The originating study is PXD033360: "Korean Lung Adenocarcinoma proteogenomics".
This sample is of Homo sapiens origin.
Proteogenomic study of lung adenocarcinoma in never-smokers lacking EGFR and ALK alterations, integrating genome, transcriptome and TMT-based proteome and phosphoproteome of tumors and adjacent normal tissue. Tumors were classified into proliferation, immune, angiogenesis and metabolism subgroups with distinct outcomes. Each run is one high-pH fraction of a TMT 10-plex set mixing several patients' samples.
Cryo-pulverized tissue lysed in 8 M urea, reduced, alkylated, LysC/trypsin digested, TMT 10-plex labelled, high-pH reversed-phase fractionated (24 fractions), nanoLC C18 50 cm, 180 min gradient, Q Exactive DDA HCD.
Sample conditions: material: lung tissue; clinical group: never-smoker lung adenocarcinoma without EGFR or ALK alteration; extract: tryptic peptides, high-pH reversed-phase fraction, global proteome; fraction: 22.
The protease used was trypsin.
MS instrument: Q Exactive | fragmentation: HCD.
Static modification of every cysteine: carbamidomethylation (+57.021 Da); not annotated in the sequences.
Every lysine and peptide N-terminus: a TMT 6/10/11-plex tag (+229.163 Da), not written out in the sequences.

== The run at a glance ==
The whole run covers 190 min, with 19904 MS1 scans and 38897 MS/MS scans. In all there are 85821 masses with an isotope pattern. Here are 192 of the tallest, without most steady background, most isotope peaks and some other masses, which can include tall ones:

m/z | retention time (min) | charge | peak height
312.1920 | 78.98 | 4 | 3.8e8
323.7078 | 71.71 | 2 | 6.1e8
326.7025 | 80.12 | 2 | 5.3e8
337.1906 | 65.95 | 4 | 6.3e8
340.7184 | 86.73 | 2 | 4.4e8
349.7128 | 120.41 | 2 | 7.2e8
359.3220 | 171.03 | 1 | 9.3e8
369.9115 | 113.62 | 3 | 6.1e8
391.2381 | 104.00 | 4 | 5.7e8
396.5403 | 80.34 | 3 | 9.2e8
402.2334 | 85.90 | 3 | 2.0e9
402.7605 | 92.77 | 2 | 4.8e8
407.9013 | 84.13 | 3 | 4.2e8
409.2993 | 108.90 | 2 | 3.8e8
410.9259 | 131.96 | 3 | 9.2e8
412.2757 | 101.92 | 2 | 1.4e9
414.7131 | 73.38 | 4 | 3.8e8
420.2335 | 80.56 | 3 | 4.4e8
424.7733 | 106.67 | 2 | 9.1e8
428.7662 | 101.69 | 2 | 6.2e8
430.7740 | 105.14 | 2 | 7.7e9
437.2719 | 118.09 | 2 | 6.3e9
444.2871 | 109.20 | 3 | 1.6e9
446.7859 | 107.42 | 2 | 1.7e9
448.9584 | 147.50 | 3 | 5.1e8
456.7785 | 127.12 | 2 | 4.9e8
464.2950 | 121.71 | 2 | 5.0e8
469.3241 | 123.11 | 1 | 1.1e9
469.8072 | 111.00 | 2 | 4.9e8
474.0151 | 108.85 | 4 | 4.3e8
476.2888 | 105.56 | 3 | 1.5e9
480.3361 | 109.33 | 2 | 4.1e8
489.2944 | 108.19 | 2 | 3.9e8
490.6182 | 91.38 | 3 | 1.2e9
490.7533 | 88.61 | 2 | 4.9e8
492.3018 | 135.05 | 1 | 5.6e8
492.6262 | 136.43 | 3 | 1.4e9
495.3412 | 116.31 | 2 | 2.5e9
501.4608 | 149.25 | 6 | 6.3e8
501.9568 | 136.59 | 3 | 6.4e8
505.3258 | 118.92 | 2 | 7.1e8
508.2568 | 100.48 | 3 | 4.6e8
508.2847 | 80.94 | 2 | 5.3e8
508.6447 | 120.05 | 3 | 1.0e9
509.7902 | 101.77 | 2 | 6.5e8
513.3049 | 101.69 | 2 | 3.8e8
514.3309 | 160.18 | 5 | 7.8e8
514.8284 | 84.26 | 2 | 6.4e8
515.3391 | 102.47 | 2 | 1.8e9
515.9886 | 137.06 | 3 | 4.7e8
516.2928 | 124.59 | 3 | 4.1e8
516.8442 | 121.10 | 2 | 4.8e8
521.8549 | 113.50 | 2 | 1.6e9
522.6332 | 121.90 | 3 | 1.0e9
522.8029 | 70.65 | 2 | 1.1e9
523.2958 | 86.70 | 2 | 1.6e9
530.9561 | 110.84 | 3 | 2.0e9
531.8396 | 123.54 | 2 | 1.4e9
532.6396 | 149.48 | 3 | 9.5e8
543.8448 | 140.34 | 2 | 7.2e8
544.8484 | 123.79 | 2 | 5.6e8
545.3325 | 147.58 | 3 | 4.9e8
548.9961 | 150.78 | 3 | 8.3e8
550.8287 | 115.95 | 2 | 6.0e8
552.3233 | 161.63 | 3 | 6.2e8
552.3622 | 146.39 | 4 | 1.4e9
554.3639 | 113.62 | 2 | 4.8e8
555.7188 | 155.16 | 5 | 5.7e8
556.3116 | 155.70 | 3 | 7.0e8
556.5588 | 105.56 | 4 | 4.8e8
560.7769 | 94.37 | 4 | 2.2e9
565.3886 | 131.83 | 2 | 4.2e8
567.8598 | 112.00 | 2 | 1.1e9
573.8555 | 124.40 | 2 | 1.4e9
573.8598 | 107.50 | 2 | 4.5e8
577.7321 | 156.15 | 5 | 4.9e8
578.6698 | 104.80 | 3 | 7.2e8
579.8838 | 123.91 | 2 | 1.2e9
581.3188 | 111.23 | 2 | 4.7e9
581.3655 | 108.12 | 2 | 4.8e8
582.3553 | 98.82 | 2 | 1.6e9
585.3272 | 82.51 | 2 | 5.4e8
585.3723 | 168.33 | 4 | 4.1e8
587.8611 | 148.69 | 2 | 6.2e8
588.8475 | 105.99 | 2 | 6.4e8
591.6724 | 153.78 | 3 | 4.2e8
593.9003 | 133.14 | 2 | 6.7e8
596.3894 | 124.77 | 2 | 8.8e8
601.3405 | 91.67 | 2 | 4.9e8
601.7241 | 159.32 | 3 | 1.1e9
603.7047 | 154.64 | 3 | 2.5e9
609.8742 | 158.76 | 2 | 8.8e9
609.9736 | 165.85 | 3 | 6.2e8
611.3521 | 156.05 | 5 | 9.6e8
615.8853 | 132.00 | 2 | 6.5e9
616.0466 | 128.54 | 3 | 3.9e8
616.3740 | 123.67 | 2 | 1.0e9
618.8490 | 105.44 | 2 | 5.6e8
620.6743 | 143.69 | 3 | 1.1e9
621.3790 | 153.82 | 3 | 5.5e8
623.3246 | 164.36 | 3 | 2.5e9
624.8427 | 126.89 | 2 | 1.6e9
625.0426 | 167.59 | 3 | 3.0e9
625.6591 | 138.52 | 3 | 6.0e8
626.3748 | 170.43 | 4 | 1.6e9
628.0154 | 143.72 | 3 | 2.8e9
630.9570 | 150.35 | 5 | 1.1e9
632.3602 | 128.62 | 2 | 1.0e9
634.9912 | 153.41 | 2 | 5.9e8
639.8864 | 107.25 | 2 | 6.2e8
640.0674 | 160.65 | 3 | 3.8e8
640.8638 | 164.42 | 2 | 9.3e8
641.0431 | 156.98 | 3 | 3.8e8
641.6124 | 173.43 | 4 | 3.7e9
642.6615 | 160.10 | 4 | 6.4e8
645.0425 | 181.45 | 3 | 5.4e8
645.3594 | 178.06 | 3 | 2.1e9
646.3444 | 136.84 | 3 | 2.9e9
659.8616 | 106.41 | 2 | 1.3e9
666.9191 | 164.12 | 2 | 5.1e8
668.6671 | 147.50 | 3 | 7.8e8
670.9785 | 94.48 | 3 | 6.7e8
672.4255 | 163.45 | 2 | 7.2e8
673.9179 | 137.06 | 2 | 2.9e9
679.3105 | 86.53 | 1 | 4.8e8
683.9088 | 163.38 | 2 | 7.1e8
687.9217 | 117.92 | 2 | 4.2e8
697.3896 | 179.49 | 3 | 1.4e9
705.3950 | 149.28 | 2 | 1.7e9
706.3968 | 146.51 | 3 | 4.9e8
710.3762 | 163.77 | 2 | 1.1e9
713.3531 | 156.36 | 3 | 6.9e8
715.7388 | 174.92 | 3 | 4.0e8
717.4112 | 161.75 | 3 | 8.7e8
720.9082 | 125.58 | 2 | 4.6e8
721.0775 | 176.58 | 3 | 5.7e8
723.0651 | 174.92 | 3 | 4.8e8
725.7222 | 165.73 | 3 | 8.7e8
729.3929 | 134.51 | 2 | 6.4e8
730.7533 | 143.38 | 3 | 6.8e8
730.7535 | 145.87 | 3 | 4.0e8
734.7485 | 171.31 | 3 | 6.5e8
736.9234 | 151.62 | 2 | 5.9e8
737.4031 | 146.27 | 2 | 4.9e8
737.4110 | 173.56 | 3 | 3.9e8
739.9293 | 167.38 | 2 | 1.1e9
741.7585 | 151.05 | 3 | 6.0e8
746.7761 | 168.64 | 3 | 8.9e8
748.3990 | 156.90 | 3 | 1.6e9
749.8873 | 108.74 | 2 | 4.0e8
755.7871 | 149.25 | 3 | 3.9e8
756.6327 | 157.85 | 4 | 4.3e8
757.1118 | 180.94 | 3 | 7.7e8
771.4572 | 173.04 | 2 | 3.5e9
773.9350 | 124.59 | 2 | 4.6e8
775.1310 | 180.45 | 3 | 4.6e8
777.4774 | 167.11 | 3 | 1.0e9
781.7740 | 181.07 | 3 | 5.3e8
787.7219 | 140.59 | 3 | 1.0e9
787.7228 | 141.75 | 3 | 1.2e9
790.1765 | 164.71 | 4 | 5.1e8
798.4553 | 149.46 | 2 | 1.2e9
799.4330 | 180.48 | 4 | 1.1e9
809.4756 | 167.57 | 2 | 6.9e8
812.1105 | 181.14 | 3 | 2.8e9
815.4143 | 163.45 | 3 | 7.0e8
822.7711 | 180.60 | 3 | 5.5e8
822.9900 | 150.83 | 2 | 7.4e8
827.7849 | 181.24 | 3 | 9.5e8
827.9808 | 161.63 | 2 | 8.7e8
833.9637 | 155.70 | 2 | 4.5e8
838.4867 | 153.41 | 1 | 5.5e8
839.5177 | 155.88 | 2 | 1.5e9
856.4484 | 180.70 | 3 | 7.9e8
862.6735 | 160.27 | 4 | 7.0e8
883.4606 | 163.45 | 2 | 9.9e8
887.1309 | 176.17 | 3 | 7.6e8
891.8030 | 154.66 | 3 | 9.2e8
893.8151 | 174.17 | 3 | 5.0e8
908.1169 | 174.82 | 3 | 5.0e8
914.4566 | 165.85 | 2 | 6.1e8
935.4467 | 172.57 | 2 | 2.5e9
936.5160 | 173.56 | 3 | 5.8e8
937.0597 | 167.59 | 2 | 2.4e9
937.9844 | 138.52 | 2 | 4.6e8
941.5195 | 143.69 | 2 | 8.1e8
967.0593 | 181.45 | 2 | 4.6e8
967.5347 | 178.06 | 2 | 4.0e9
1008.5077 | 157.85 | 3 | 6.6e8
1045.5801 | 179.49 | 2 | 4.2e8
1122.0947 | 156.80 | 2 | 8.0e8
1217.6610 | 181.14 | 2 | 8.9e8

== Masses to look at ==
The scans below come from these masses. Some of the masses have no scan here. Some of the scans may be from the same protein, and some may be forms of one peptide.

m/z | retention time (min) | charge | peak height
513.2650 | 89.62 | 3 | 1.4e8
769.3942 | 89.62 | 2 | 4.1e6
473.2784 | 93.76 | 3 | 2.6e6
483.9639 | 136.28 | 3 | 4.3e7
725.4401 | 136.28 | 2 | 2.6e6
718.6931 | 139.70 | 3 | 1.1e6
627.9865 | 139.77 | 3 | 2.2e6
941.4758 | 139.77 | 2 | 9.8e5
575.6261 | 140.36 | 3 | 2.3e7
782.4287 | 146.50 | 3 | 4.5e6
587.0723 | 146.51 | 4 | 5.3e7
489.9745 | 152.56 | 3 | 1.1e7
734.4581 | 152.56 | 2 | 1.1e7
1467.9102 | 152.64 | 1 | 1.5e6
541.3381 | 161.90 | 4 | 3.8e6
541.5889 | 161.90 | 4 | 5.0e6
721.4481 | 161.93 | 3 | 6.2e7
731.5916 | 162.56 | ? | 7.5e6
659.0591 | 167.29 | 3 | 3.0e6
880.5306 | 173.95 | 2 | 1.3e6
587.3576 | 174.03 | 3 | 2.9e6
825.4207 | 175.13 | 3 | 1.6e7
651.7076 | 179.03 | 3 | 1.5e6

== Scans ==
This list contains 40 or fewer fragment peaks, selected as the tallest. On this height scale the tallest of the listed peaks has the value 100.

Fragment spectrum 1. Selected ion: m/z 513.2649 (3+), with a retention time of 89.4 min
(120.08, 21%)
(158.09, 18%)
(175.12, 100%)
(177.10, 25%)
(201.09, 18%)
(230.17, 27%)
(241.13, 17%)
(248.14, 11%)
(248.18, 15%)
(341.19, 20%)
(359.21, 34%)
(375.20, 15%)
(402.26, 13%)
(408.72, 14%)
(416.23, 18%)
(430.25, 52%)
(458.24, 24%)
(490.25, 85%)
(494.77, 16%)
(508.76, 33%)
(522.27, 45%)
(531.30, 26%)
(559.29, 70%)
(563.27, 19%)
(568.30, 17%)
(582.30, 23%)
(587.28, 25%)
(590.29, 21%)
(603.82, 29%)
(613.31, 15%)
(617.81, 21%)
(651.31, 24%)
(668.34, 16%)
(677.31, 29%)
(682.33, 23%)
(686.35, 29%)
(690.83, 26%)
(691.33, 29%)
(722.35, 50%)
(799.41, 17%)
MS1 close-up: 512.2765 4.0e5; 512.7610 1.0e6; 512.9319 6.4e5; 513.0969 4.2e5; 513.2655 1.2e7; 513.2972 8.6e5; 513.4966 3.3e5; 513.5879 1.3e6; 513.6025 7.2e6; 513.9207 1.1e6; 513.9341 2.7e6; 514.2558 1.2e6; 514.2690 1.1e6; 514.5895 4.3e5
Top hit: EAETRAEFAER
Match confidence: 99%
Lower-ranked matches: none
Matched peaks: 120.08 -> imm. F, 158.09 -> y1-NH3, 175.12 -> y1, 201.09 -> internal AE, 230.17 -> intact tag, 359.21 -> b1, 375.20 -> y3, 402.26 -> a2, 408.72 -> b5++, 430.25 -> b2, 458.24 -> internal AETR, 490.25 -> y8++, 508.76 -> b7++, 522.27 -> y4, 531.30 -> a3, 559.29 -> b3, 582.30 -> b8++, 590.29 -> y10++, 617.81 -> b9++, 651.31 -> y5, 682.33 -> b10++, 722.35 -> y6, 799.41 -> b5-NH3

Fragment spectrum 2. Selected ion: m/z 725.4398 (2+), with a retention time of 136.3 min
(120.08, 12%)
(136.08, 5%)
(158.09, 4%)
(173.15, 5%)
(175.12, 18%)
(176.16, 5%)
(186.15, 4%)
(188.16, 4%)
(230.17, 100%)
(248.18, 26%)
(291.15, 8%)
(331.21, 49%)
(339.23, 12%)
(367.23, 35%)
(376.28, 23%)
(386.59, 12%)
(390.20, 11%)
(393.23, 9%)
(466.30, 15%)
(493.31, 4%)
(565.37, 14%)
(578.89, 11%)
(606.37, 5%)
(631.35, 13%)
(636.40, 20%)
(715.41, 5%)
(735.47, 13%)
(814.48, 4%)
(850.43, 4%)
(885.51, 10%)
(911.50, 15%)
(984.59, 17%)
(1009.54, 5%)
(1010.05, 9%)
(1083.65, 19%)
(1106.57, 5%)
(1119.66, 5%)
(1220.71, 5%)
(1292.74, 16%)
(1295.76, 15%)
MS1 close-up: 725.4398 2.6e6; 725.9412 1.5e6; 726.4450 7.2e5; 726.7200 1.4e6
Top hit: HVVAVVLGDVGR
Match confidence: 99%
Lower-ranked matches: none
Matched peaks: 158.09 -> y1-NH3, 175.12 -> y1, 230.17 -> intact tag, 331.21 -> y3, 339.23 -> a1, 367.23 -> b1, 466.30 -> b2, 565.37 -> b3, 636.40 -> b4, 715.41 -> y7, 735.47 -> b5, 814.48 -> y8, 885.51 -> y9, 984.59 -> y10, 1083.65 -> y11, 1119.66 -> b9

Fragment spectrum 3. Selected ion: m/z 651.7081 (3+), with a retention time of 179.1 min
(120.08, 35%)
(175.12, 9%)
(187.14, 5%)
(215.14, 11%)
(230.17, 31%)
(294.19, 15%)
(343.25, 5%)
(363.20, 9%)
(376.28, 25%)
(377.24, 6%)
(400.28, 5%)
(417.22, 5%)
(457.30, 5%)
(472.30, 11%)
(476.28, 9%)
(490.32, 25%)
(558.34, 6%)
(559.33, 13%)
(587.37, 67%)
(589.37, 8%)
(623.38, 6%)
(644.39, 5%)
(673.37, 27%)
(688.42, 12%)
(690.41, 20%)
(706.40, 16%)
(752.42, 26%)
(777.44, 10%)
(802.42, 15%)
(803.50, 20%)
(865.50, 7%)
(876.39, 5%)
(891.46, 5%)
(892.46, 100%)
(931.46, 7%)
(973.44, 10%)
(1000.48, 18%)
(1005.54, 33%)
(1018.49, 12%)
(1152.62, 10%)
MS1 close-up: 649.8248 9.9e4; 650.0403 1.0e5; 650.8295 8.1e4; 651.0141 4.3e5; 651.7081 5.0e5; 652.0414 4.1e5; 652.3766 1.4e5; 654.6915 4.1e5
Top hit: LESFADIFLTPNK
Match confidence: 99%
Lower-ranked matches: none
Matched peaks: 120.08 -> imm. F, 187.14 -> internal LT-CO, 215.14 -> internal LT, 230.17 -> intact tag, 294.19 -> y3++, 343.25 -> b1, 376.28 -> y1, 472.30 -> b2, 490.32 -> y2, 559.33 -> b3, 587.37 -> y3, 688.42 -> y4, 706.40 -> b4, 777.44 -> b5, 892.46 -> b6, 1005.54 -> b7, 1152.62 -> b8
Probable second peptide in the scan: FVFEIIPASWDQNR/3 at m/z 651.01, with 175.12 -> y1, 417.22 -> y3, 623.38 -> b3, 752.42 -> b4, 865.50 -> b5, 876.39 -> y7, 973.44 -> y8

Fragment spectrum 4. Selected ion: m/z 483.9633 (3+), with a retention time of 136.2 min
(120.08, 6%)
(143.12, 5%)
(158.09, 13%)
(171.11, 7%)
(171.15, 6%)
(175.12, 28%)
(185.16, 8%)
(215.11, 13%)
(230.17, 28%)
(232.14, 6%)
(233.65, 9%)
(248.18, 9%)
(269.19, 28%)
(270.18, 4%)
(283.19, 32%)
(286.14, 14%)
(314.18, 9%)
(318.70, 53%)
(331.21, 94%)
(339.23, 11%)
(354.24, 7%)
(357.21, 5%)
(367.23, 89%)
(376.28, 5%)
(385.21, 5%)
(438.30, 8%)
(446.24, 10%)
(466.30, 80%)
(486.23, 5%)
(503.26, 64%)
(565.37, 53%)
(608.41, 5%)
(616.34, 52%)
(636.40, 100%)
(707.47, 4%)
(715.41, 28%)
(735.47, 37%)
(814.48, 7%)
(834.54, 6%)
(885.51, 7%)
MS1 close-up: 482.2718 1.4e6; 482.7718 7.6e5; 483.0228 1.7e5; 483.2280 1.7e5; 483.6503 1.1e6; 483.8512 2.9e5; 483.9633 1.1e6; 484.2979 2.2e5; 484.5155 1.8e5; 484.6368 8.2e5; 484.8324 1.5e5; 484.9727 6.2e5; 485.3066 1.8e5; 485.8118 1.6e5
The same neutral mass as scan 2, in a different charge state and at about the same time. The peaks in common include scan 2's b3, b4, b5, y1, y3, y7, y8 and y9.
Top hit: HVVAVVLGDVGR
Match confidence: 99%
Lower-ranked matches: none
Matched peaks: 143.12 -> internal VA-CO, 158.09 -> y1-NH3, 171.11 -> internal VA, 175.12 -> y1, 215.11 -> y2-NH3, 230.17 -> intact tag, 232.14 -> y2, 233.65 -> b2++, 270.18 -> internal VVA, 283.19 -> b3++, 286.14 -> internal LGD, 314.18 -> y3-NH3, 318.70 -> b4++, 331.21 -> y3, 339.23 -> a1, 367.23 -> b1, 385.21 -> internal VLGD, 438.30 -> a2, 446.24 -> y4, 466.30 -> b2, 486.23 -> y5-NH3, 503.26 -> y5, 565.37 -> b3, 608.41 -> a4, 616.34 -> y6, 636.40 -> b4, 707.47 -> a5, 715.41 -> y7, 735.47 -> b5, 814.48 -> y8, 834.54 -> b6, 885.51 -> y9

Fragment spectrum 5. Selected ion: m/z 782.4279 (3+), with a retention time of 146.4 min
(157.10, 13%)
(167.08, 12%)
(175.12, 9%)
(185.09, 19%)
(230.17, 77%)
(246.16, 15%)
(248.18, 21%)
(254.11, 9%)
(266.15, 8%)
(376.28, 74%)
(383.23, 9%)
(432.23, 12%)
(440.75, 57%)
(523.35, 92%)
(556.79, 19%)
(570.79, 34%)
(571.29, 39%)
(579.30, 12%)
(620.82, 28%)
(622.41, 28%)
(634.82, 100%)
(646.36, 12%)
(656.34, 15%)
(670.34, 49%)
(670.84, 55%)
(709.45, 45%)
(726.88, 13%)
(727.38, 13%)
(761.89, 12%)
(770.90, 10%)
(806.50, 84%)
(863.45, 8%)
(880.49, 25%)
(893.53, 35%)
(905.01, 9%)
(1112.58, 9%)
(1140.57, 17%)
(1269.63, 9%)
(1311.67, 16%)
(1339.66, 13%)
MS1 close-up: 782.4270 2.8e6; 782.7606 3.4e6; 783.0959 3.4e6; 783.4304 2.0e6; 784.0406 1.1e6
Top hit: HRLEDMEQALSPSVFK
Match confidence: 99%
Lower-ranked matches: none
Matched peaks: 157.10 -> internal SP-CO, 167.08 -> internal SP-H2O, 185.09 -> internal SP, 230.17 -> intact tag, 376.28 -> y1, 383.23 -> b4++, 432.23 -> b5-NH3++, 440.75 -> b5++, 523.35 -> y2, 570.79 -> b7++, 571.29 -> b7++ iso1, 622.41 -> y3, 634.82 -> b8++, 670.34 -> b9++, 670.84 -> b9++ iso1, 709.45 -> y4, 726.88 -> b10++, 727.38 -> b10++ iso1, 806.50 -> y5, 863.45 -> b5-NH3, 880.49 -> b5, 893.53 -> y6, 1112.58 -> a7, 1140.57 -> b7, 1311.67 -> a9, 1339.66 -> b9

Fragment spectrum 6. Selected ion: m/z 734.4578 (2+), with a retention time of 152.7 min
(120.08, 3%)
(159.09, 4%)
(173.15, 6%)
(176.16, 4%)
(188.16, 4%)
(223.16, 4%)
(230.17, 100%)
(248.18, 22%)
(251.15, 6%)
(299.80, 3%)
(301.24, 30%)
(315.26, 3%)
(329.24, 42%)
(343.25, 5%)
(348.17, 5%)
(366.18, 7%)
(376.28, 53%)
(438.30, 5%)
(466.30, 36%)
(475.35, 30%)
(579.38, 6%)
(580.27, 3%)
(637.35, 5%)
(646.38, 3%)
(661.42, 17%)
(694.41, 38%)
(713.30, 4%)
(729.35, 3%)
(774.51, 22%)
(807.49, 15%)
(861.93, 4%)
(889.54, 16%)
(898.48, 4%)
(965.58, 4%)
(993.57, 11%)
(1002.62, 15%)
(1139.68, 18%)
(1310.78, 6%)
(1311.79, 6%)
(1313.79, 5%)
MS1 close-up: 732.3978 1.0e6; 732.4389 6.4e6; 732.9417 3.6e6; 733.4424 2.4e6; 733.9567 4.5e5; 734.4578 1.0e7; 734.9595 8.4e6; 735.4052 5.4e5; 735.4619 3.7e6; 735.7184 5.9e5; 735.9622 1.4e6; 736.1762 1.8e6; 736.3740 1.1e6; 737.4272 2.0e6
Top hit: VHLDLWVK
Match confidence: 99%
Lower-ranked matches: none
Matched peaks: 159.09 -> imm. W, 223.16 -> internal HL-CO, 230.17 -> intact tag, 251.15 -> internal HL, 301.24 -> a1, 329.24 -> b1, 366.18 -> internal HLD, 376.28 -> y1, 438.30 -> a2, 466.30 -> b2, 475.35 -> y2, 579.38 -> b3, 661.42 -> y3, 694.41 -> b4, 774.51 -> y4, 807.49 -> b5, 889.54 -> y5, 965.58 -> a6, 993.57 -> b6, 1002.62 -> y6, 1139.68 -> y7

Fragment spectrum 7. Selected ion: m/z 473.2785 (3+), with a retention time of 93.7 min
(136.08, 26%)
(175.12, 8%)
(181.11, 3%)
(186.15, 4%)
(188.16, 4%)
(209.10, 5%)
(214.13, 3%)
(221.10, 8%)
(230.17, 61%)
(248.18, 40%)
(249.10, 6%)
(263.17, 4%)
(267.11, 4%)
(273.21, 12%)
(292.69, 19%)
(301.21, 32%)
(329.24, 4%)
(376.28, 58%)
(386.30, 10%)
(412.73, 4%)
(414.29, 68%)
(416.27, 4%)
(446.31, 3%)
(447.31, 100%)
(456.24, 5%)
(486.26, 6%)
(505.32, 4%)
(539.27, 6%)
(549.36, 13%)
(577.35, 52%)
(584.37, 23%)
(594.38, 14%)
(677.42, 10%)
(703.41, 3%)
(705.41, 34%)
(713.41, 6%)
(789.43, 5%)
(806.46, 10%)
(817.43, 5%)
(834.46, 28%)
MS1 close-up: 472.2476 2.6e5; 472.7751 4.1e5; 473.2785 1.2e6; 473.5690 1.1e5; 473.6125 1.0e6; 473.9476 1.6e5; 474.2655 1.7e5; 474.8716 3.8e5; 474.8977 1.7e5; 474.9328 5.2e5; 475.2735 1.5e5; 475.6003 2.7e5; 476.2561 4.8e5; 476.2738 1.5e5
Top hit: ALYQEHAK
Match confidence: 99%
Lower-ranked matches: none
Matched peaks: 136.08 -> imm. Y, 181.11 -> internal HA-CO, 209.10 -> internal HA, 230.17 -> intact tag, 249.10 -> internal EH-H2O, 267.11 -> internal EH, 273.21 -> a1, 292.69 -> y3++, 301.21 -> b1, 376.28 -> y1, 386.30 -> a2, 412.73 -> y5-NH3++, 414.29 -> b2, 447.31 -> y2, 486.26 -> b6++, 549.36 -> a3, 577.35 -> b3, 584.37 -> y3, 677.42 -> a4, 705.41 -> b4, 713.41 -> y4, 806.46 -> a5, 817.43 -> b5-NH3, 834.46 -> b5

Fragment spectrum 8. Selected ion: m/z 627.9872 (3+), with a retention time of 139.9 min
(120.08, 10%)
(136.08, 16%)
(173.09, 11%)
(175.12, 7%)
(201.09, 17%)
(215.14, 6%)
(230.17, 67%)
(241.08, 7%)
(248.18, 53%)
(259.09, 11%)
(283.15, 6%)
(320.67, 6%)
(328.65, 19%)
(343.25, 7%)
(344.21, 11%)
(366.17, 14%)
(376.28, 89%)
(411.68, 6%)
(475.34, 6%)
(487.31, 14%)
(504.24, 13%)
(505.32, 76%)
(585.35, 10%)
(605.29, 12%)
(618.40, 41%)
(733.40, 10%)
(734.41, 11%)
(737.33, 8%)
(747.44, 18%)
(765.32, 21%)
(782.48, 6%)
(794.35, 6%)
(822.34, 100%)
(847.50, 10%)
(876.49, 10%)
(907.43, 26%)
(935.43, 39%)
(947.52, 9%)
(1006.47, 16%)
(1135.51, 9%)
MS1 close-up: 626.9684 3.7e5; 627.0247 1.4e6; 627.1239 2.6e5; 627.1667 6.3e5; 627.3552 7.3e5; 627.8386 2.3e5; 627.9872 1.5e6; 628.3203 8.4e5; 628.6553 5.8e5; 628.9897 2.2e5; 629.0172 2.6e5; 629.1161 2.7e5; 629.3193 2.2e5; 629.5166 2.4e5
Top hit: NCTCGLAEELEK
Match confidence: 99%
Lower-ranked matches: none
Matched peaks: 173.09 -> internal AE-CO, 201.09 -> internal AE, 230.17 -> intact tag, 241.08 -> internal EE-H2O, 259.09 -> internal EE, 344.21 -> b1, 376.28 -> y1, 487.31 -> y2-H2O, 504.24 -> b2, 505.32 -> y2, 605.29 -> b3, 618.40 -> y3, 737.33 -> a4, 747.44 -> y4, 765.32 -> b4, 794.35 -> a5, 822.34 -> b5, 876.49 -> y5, 907.43 -> a6, 935.43 -> b6, 947.52 -> y6, 1006.47 -> b7, 1135.51 -> b8

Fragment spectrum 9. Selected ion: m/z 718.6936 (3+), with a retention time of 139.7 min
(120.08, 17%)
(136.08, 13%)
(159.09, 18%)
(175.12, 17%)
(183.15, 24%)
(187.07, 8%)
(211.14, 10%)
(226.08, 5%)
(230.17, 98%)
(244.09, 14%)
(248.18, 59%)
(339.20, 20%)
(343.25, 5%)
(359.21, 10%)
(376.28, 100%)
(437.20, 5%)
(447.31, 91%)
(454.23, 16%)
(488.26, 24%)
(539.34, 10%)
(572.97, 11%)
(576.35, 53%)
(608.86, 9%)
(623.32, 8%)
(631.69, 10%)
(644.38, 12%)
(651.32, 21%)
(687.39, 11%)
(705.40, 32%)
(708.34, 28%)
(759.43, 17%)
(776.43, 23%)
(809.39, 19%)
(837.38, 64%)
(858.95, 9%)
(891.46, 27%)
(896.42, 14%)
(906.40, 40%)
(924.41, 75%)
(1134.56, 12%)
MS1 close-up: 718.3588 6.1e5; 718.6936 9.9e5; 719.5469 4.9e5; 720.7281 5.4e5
Top hit: EEYGESPLQDAEEAK with an M+1 precursor
Match confidence: 99%
Lower-ranked matches: none
Matched peaks: 136.08 -> imm. Y, 183.15 -> internal PL-CO, 187.07 -> internal GE, 211.14 -> internal PL, 230.17 -> intact tag, 244.09 -> internal QD, 339.20 -> internal PLQ, 359.21 -> b1, 376.28 -> y1, 447.31 -> y2, 454.23 -> internal PLQD, 488.26 -> b2, 576.35 -> y3, 623.32 -> a3, 651.32 -> b3, 687.39 -> y4-H2O, 705.40 -> y4, 708.34 -> b4, 776.43 -> y5, 809.39 -> a5, 837.38 -> b5, 891.46 -> y6, 896.42 -> a6, 906.40 -> b6-H2O, 924.41 -> b6, 1134.56 -> b8

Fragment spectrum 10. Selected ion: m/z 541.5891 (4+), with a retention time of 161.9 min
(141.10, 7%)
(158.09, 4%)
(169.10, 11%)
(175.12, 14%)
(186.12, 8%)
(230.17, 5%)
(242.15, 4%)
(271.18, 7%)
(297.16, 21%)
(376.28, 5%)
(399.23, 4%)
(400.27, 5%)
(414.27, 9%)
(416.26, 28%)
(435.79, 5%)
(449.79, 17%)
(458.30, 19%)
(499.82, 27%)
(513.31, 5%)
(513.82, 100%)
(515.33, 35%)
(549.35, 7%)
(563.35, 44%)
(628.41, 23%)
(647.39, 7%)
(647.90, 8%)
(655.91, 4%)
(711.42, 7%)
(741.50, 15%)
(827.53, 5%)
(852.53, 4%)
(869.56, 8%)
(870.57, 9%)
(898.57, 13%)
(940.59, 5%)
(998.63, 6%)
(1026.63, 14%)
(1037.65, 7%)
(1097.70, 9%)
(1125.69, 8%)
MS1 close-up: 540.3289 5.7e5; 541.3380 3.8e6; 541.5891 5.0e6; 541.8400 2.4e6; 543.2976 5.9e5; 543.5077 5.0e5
Top hit: RLTVGAAQVPAQLLVGALR with an M+1 precursor
Match confidence: 99%
Lower-ranked matches: none
Matched peaks: 141.10 -> internal PA-CO, 158.09 -> y1-NH3, 169.10 -> internal PA, 175.12 -> y1, 230.17 -> intact tag, 242.15 -> internal QL, 271.18 -> y2-NH3, 297.16 -> internal PAQ, 399.23 -> y4-NH3, 414.27 -> b6++, 416.26 -> y4, 449.79 -> b7++, 513.82 -> b8++, 515.33 -> y5, 563.35 -> b9++, 628.41 -> y6, 647.39 -> b11++, 647.90 -> b11++ iso1, 711.42 -> b12++, 741.50 -> y7, 827.53 -> b6, 852.53 -> y8-NH3, 869.56 -> y8, 870.57 -> a7, 898.57 -> b7, 940.59 -> y9, 998.63 -> a8, 1026.63 -> b8, 1037.65 -> y10, 1097.70 -> a9, 1125.69 -> b9

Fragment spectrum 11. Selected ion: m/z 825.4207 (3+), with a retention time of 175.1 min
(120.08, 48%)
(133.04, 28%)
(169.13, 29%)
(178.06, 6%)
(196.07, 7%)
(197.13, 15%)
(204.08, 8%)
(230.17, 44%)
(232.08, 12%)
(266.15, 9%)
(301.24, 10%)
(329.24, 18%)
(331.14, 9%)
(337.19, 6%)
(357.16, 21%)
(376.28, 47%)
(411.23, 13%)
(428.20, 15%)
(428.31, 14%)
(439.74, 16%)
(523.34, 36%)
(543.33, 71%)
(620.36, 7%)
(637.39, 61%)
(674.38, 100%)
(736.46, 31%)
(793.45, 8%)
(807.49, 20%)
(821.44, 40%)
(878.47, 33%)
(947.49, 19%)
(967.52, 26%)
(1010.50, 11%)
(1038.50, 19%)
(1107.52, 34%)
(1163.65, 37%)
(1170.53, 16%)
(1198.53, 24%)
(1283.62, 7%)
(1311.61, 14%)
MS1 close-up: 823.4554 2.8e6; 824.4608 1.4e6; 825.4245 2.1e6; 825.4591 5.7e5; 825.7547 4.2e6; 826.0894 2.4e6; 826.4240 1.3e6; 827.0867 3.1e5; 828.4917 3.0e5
Top hit: VVDMFGCCLPVCAVNFK
Match confidence: 99%
Lower-ranked matches: none
Matched peaks: 120.08 -> imm. F, 133.04 -> imm. C(cam), 169.13 -> internal PV-CO, 197.13 -> internal PV, 204.08 -> internal CA-CO, 230.17 -> intact tag, 232.08 -> internal CA, 301.24 -> a1, 329.24 -> b1, 331.14 -> internal VCA, 357.16 -> internal PVC, 376.28 -> y1, 428.20 -> internal PVCA, 428.31 -> b2, 523.34 -> y2, 543.33 -> b3, 620.36 -> y3-NH3, 637.39 -> y3, 674.38 -> b4, 736.46 -> y4, 793.45 -> a5, 807.49 -> y5, 821.44 -> b5, 878.47 -> b6, 967.52 -> y6, 1010.50 -> a7, 1038.50 -> b7, 1163.65 -> y8, 1170.53 -> a8, 1198.53 -> b8, 1283.62 -> a9, 1311.61 -> b9

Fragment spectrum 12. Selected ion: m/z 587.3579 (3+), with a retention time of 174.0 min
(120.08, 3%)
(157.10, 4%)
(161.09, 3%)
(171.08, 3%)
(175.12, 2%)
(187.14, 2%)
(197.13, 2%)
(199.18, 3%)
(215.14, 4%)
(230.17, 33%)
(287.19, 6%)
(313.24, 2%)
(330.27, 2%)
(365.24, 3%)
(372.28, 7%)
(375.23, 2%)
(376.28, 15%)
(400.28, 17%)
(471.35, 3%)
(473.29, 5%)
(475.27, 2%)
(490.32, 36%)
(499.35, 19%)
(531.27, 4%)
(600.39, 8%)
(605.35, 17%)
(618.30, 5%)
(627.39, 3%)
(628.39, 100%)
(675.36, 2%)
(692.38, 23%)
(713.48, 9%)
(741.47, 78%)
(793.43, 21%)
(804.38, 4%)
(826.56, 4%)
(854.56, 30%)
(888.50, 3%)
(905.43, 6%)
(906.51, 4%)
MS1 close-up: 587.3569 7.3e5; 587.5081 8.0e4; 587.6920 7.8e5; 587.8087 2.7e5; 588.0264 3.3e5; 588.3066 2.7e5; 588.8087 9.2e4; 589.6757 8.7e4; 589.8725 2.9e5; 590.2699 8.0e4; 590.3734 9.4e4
Top hit: GIVELLLTSDNK
Match confidence: 99%
Lower-ranked matches: none
Matched peaks: 187.14 -> internal LT-CO, 197.13 -> internal LT-H2O, 215.14 -> internal LT, 230.17 -> intact tag, 287.19 -> b1, 372.28 -> a2, 376.28 -> y1, 400.28 -> b2, 471.35 -> a3, 473.29 -> y2-NH3, 490.32 -> y2, 499.35 -> b3, 600.39 -> a4, 605.35 -> y3, 628.39 -> b4, 675.36 -> y4-NH3, 692.38 -> y4, 713.48 -> a5, 741.47 -> b5, 793.43 -> y5, 826.56 -> a6, 854.56 -> b6, 888.50 -> y6-H2O, 906.51 -> y6

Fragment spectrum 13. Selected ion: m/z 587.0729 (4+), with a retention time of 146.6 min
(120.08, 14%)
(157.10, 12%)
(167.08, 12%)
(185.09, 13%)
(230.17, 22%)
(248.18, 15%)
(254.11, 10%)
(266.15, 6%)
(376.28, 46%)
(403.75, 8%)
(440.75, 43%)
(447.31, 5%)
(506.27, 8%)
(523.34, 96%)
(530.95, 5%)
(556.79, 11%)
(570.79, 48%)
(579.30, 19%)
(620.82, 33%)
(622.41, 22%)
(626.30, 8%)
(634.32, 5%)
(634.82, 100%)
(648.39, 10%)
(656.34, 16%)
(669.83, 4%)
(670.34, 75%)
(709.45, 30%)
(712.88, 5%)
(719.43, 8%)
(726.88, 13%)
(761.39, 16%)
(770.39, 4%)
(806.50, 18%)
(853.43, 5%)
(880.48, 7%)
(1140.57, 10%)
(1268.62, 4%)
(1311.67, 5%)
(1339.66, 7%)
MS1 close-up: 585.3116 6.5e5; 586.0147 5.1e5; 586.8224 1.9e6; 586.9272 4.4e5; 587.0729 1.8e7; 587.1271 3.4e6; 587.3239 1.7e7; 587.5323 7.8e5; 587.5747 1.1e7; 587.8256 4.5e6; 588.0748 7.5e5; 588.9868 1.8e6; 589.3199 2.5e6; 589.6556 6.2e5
Same neutral mass as scan 5, in a different charge state and at about the same time. Shared peaks include that scan's b9, b9++, b10++, y1, y2, y3, y4 and y5.
Top hit: HRLEDMEQALSPSVFK
Match confidence: 99%
Lower-ranked matches: none
Matched peaks: 120.08 -> imm. F, 157.10 -> internal SP-CO, 167.08 -> internal SP-H2O, 185.09 -> internal SP, 230.17 -> intact tag, 376.28 -> y1, 403.75 -> y5++, 440.75 -> b5++, 506.27 -> b6++, 523.34 -> y2, 570.79 -> b7++, 622.41 -> y3, 626.30 -> b8-NH3++, 634.82 -> b8++, 670.34 -> b9++, 709.45 -> y4, 726.88 -> b10++, 761.39 -> b11-H2O++, 770.39 -> b11++, 806.50 -> y5, 853.43 -> b13-H2O++, 880.48 -> b5, 1140.57 -> b7, 1268.62 -> b8, 1311.67 -> a9, 1339.66 -> b9

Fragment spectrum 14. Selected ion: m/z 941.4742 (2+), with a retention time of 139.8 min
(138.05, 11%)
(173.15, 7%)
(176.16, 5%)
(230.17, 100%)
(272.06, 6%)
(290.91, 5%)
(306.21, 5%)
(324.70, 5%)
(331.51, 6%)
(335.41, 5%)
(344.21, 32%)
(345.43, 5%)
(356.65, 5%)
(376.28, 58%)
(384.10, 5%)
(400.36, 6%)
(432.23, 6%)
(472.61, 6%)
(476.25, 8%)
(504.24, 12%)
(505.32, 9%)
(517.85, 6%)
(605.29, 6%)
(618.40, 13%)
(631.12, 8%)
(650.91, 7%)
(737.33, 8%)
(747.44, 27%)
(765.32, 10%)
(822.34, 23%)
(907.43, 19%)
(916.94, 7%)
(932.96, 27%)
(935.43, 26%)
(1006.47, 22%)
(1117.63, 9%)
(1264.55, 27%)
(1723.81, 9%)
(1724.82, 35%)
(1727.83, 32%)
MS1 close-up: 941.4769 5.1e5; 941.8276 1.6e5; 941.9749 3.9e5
Same neutral mass as scan 8, in a different charge state and at about the same time. Recurring here: that scan's b4, b5, b6, b7, y1, y2, y3 and y4.
Top hit: NCTCGLAEELEK
Match confidence: 99%
Lower-ranked matches: none
Matched peaks: 230.17 -> intact tag, 344.21 -> b1, 376.28 -> y1, 476.25 -> a2, 504.24 -> b2, 505.32 -> y2, 605.29 -> b3, 618.40 -> y3, 737.33 -> a4, 747.44 -> y4, 765.32 -> b4, 822.34 -> b5, 907.43 -> a6, 932.96 -> precursor-NH3++, 935.43 -> b6, 1006.47 -> b7, 1117.63 -> y8, 1264.55 -> b9

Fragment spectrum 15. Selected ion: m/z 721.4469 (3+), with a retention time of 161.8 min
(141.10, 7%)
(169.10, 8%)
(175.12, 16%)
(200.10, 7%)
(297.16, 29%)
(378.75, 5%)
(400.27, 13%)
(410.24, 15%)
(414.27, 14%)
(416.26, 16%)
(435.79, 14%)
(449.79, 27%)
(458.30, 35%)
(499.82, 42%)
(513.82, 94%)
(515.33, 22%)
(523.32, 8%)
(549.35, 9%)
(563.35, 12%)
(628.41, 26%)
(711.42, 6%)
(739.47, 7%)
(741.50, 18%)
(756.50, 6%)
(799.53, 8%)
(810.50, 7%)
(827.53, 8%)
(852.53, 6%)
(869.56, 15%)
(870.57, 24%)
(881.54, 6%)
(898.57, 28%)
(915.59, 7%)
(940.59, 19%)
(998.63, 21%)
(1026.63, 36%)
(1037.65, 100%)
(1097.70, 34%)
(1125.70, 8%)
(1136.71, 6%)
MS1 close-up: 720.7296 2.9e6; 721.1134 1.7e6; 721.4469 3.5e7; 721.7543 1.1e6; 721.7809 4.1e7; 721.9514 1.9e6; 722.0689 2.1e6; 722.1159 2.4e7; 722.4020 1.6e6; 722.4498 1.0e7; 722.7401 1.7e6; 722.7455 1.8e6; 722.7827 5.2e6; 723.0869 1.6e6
Top hit: RLTVGAAQVPAQLLVGALR
Match confidence: 99%
Lower-ranked matches: none
Matched peaks: 141.10 -> internal PA-CO, 169.10 -> internal PA, 175.12 -> y1, 200.10 -> internal AQ, 297.16 -> internal PAQ, 378.75 -> b5++, 410.24 -> internal PAQL, 414.27 -> b6++, 416.26 -> y4, 449.79 -> b7++, 513.82 -> b8++, 515.33 -> y5, 523.32 -> internal PAQLL, 563.35 -> b9++, 628.41 -> y6, 711.42 -> b12++, 739.47 -> b5-NH3, 741.50 -> y7, 756.50 -> b5, 799.53 -> a6, 810.50 -> b6-NH3, 827.53 -> b6, 852.53 -> y8-NH3, 869.56 -> y8, 870.57 -> a7, 881.54 -> b7-NH3, 898.57 -> b7, 940.59 -> y9, 998.63 -> a8, 1026.63 -> b8, 1037.65 -> y10, 1097.70 -> a9, 1125.70 -> b9, 1136.71 -> y11

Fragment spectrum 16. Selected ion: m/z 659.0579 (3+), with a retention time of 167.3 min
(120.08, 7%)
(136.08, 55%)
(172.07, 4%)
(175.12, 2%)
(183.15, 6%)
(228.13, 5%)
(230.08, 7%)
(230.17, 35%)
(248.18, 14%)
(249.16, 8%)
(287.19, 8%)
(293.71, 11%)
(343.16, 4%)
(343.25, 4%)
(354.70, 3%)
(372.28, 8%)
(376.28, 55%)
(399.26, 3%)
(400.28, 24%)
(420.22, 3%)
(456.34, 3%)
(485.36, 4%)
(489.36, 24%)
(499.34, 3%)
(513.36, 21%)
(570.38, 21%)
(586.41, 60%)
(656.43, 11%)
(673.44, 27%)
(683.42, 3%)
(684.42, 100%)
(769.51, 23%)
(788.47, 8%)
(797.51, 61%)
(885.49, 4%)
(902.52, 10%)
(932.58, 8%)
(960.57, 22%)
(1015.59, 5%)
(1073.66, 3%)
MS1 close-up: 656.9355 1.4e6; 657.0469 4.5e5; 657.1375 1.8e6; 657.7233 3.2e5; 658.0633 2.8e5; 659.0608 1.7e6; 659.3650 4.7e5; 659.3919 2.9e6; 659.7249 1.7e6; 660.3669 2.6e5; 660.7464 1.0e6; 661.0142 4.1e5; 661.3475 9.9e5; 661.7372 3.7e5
Top hit: GLIGNLYLNDSPLK
Match confidence: 99%
Lower-ranked matches: none
Matched peaks: 136.08 -> imm. Y, 172.07 -> internal GN, 228.13 -> internal NL, 230.08 -> internal ND, 230.17 -> intact tag, 287.19 -> b1, 293.71 -> y3++, 343.16 -> internal LND, 372.28 -> a2, 376.28 -> y1, 400.28 -> b2, 485.36 -> a3, 489.36 -> y2, 513.36 -> b3, 570.38 -> b4, 586.41 -> y3, 656.43 -> a5, 673.44 -> y4, 684.42 -> b5, 769.51 -> a6, 788.47 -> y5, 797.51 -> b6, 885.49 -> y6-NH3, 902.52 -> y6, 932.58 -> a7, 960.57 -> b7, 1015.59 -> y7, 1073.66 -> b8

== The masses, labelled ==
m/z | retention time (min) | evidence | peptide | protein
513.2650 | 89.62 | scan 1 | EAETRAEFAER | TPM4 (or a close relative)
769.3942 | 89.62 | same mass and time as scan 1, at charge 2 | EAETRAEFAER | TPM4 (or a close relative)
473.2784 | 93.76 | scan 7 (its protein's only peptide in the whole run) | ALYQEHAK | PAXBP1 (rests on one peptide)
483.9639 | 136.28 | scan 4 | HVVAVVLGDVGR | ALG1
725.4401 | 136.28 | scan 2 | HVVAVVLGDVGR | ALG1
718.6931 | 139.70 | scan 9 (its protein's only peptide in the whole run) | EEYGESPLQDAEEAK with an M+1 precursor | DUSP22 (rests on one peptide)
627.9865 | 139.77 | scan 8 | NCTCGLAEELEK | CIAPIN1
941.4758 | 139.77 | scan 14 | NCTCGLAEELEK | CIAPIN1
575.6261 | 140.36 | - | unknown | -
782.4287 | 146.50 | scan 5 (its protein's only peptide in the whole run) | HRLEDMEQALSPSVFK | SERPING1 (rests on one peptide)
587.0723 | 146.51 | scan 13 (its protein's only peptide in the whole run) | HRLEDMEQALSPSVFK | SERPING1 (rests on one peptide)
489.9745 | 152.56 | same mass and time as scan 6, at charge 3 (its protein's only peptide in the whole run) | VHLDLWVK | UBTF (rests on one peptide)
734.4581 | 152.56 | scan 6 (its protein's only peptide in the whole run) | VHLDLWVK | UBTF (rests on one peptide)
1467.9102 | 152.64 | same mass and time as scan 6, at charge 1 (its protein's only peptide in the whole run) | VHLDLWVK | UBTF (rests on one peptide)
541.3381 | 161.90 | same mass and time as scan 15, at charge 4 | RLTVGAAQVPAQLLVGALR | CD14
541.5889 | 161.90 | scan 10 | RLTVGAAQVPAQLLVGALR with an M+1 precursor | CD14
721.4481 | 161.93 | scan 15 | RLTVGAAQVPAQLLVGALR | CD14
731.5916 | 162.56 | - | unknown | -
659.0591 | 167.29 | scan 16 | GLIGNLYLNDSPLK | GLB1L2
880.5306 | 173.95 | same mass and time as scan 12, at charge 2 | GIVELLLTSDNK | GLB1L2
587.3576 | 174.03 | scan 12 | GIVELLLTSDNK | GLB1L2
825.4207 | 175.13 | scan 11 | VVDMFGCCLPVCAVNFK | ALG1
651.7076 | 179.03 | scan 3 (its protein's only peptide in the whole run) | LESFADIFLTPNK | PRR14 (rests on one peptide)

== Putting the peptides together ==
- Scans 2, 4 and 11: 2 peptides of Chitobiosyldiphosphodolichol beta-mannosyltransferase (ALG1, Q9BT22). These scans cover residues 34-45 and 379-395 of its 464 residues.
- Scans 12 and 16: 2 peptides of Beta-galactosidase-1-like protein 2 (GLB1L2, Q8IW92). These scans cover residues 223-234 and 503-516 of its 636 residues.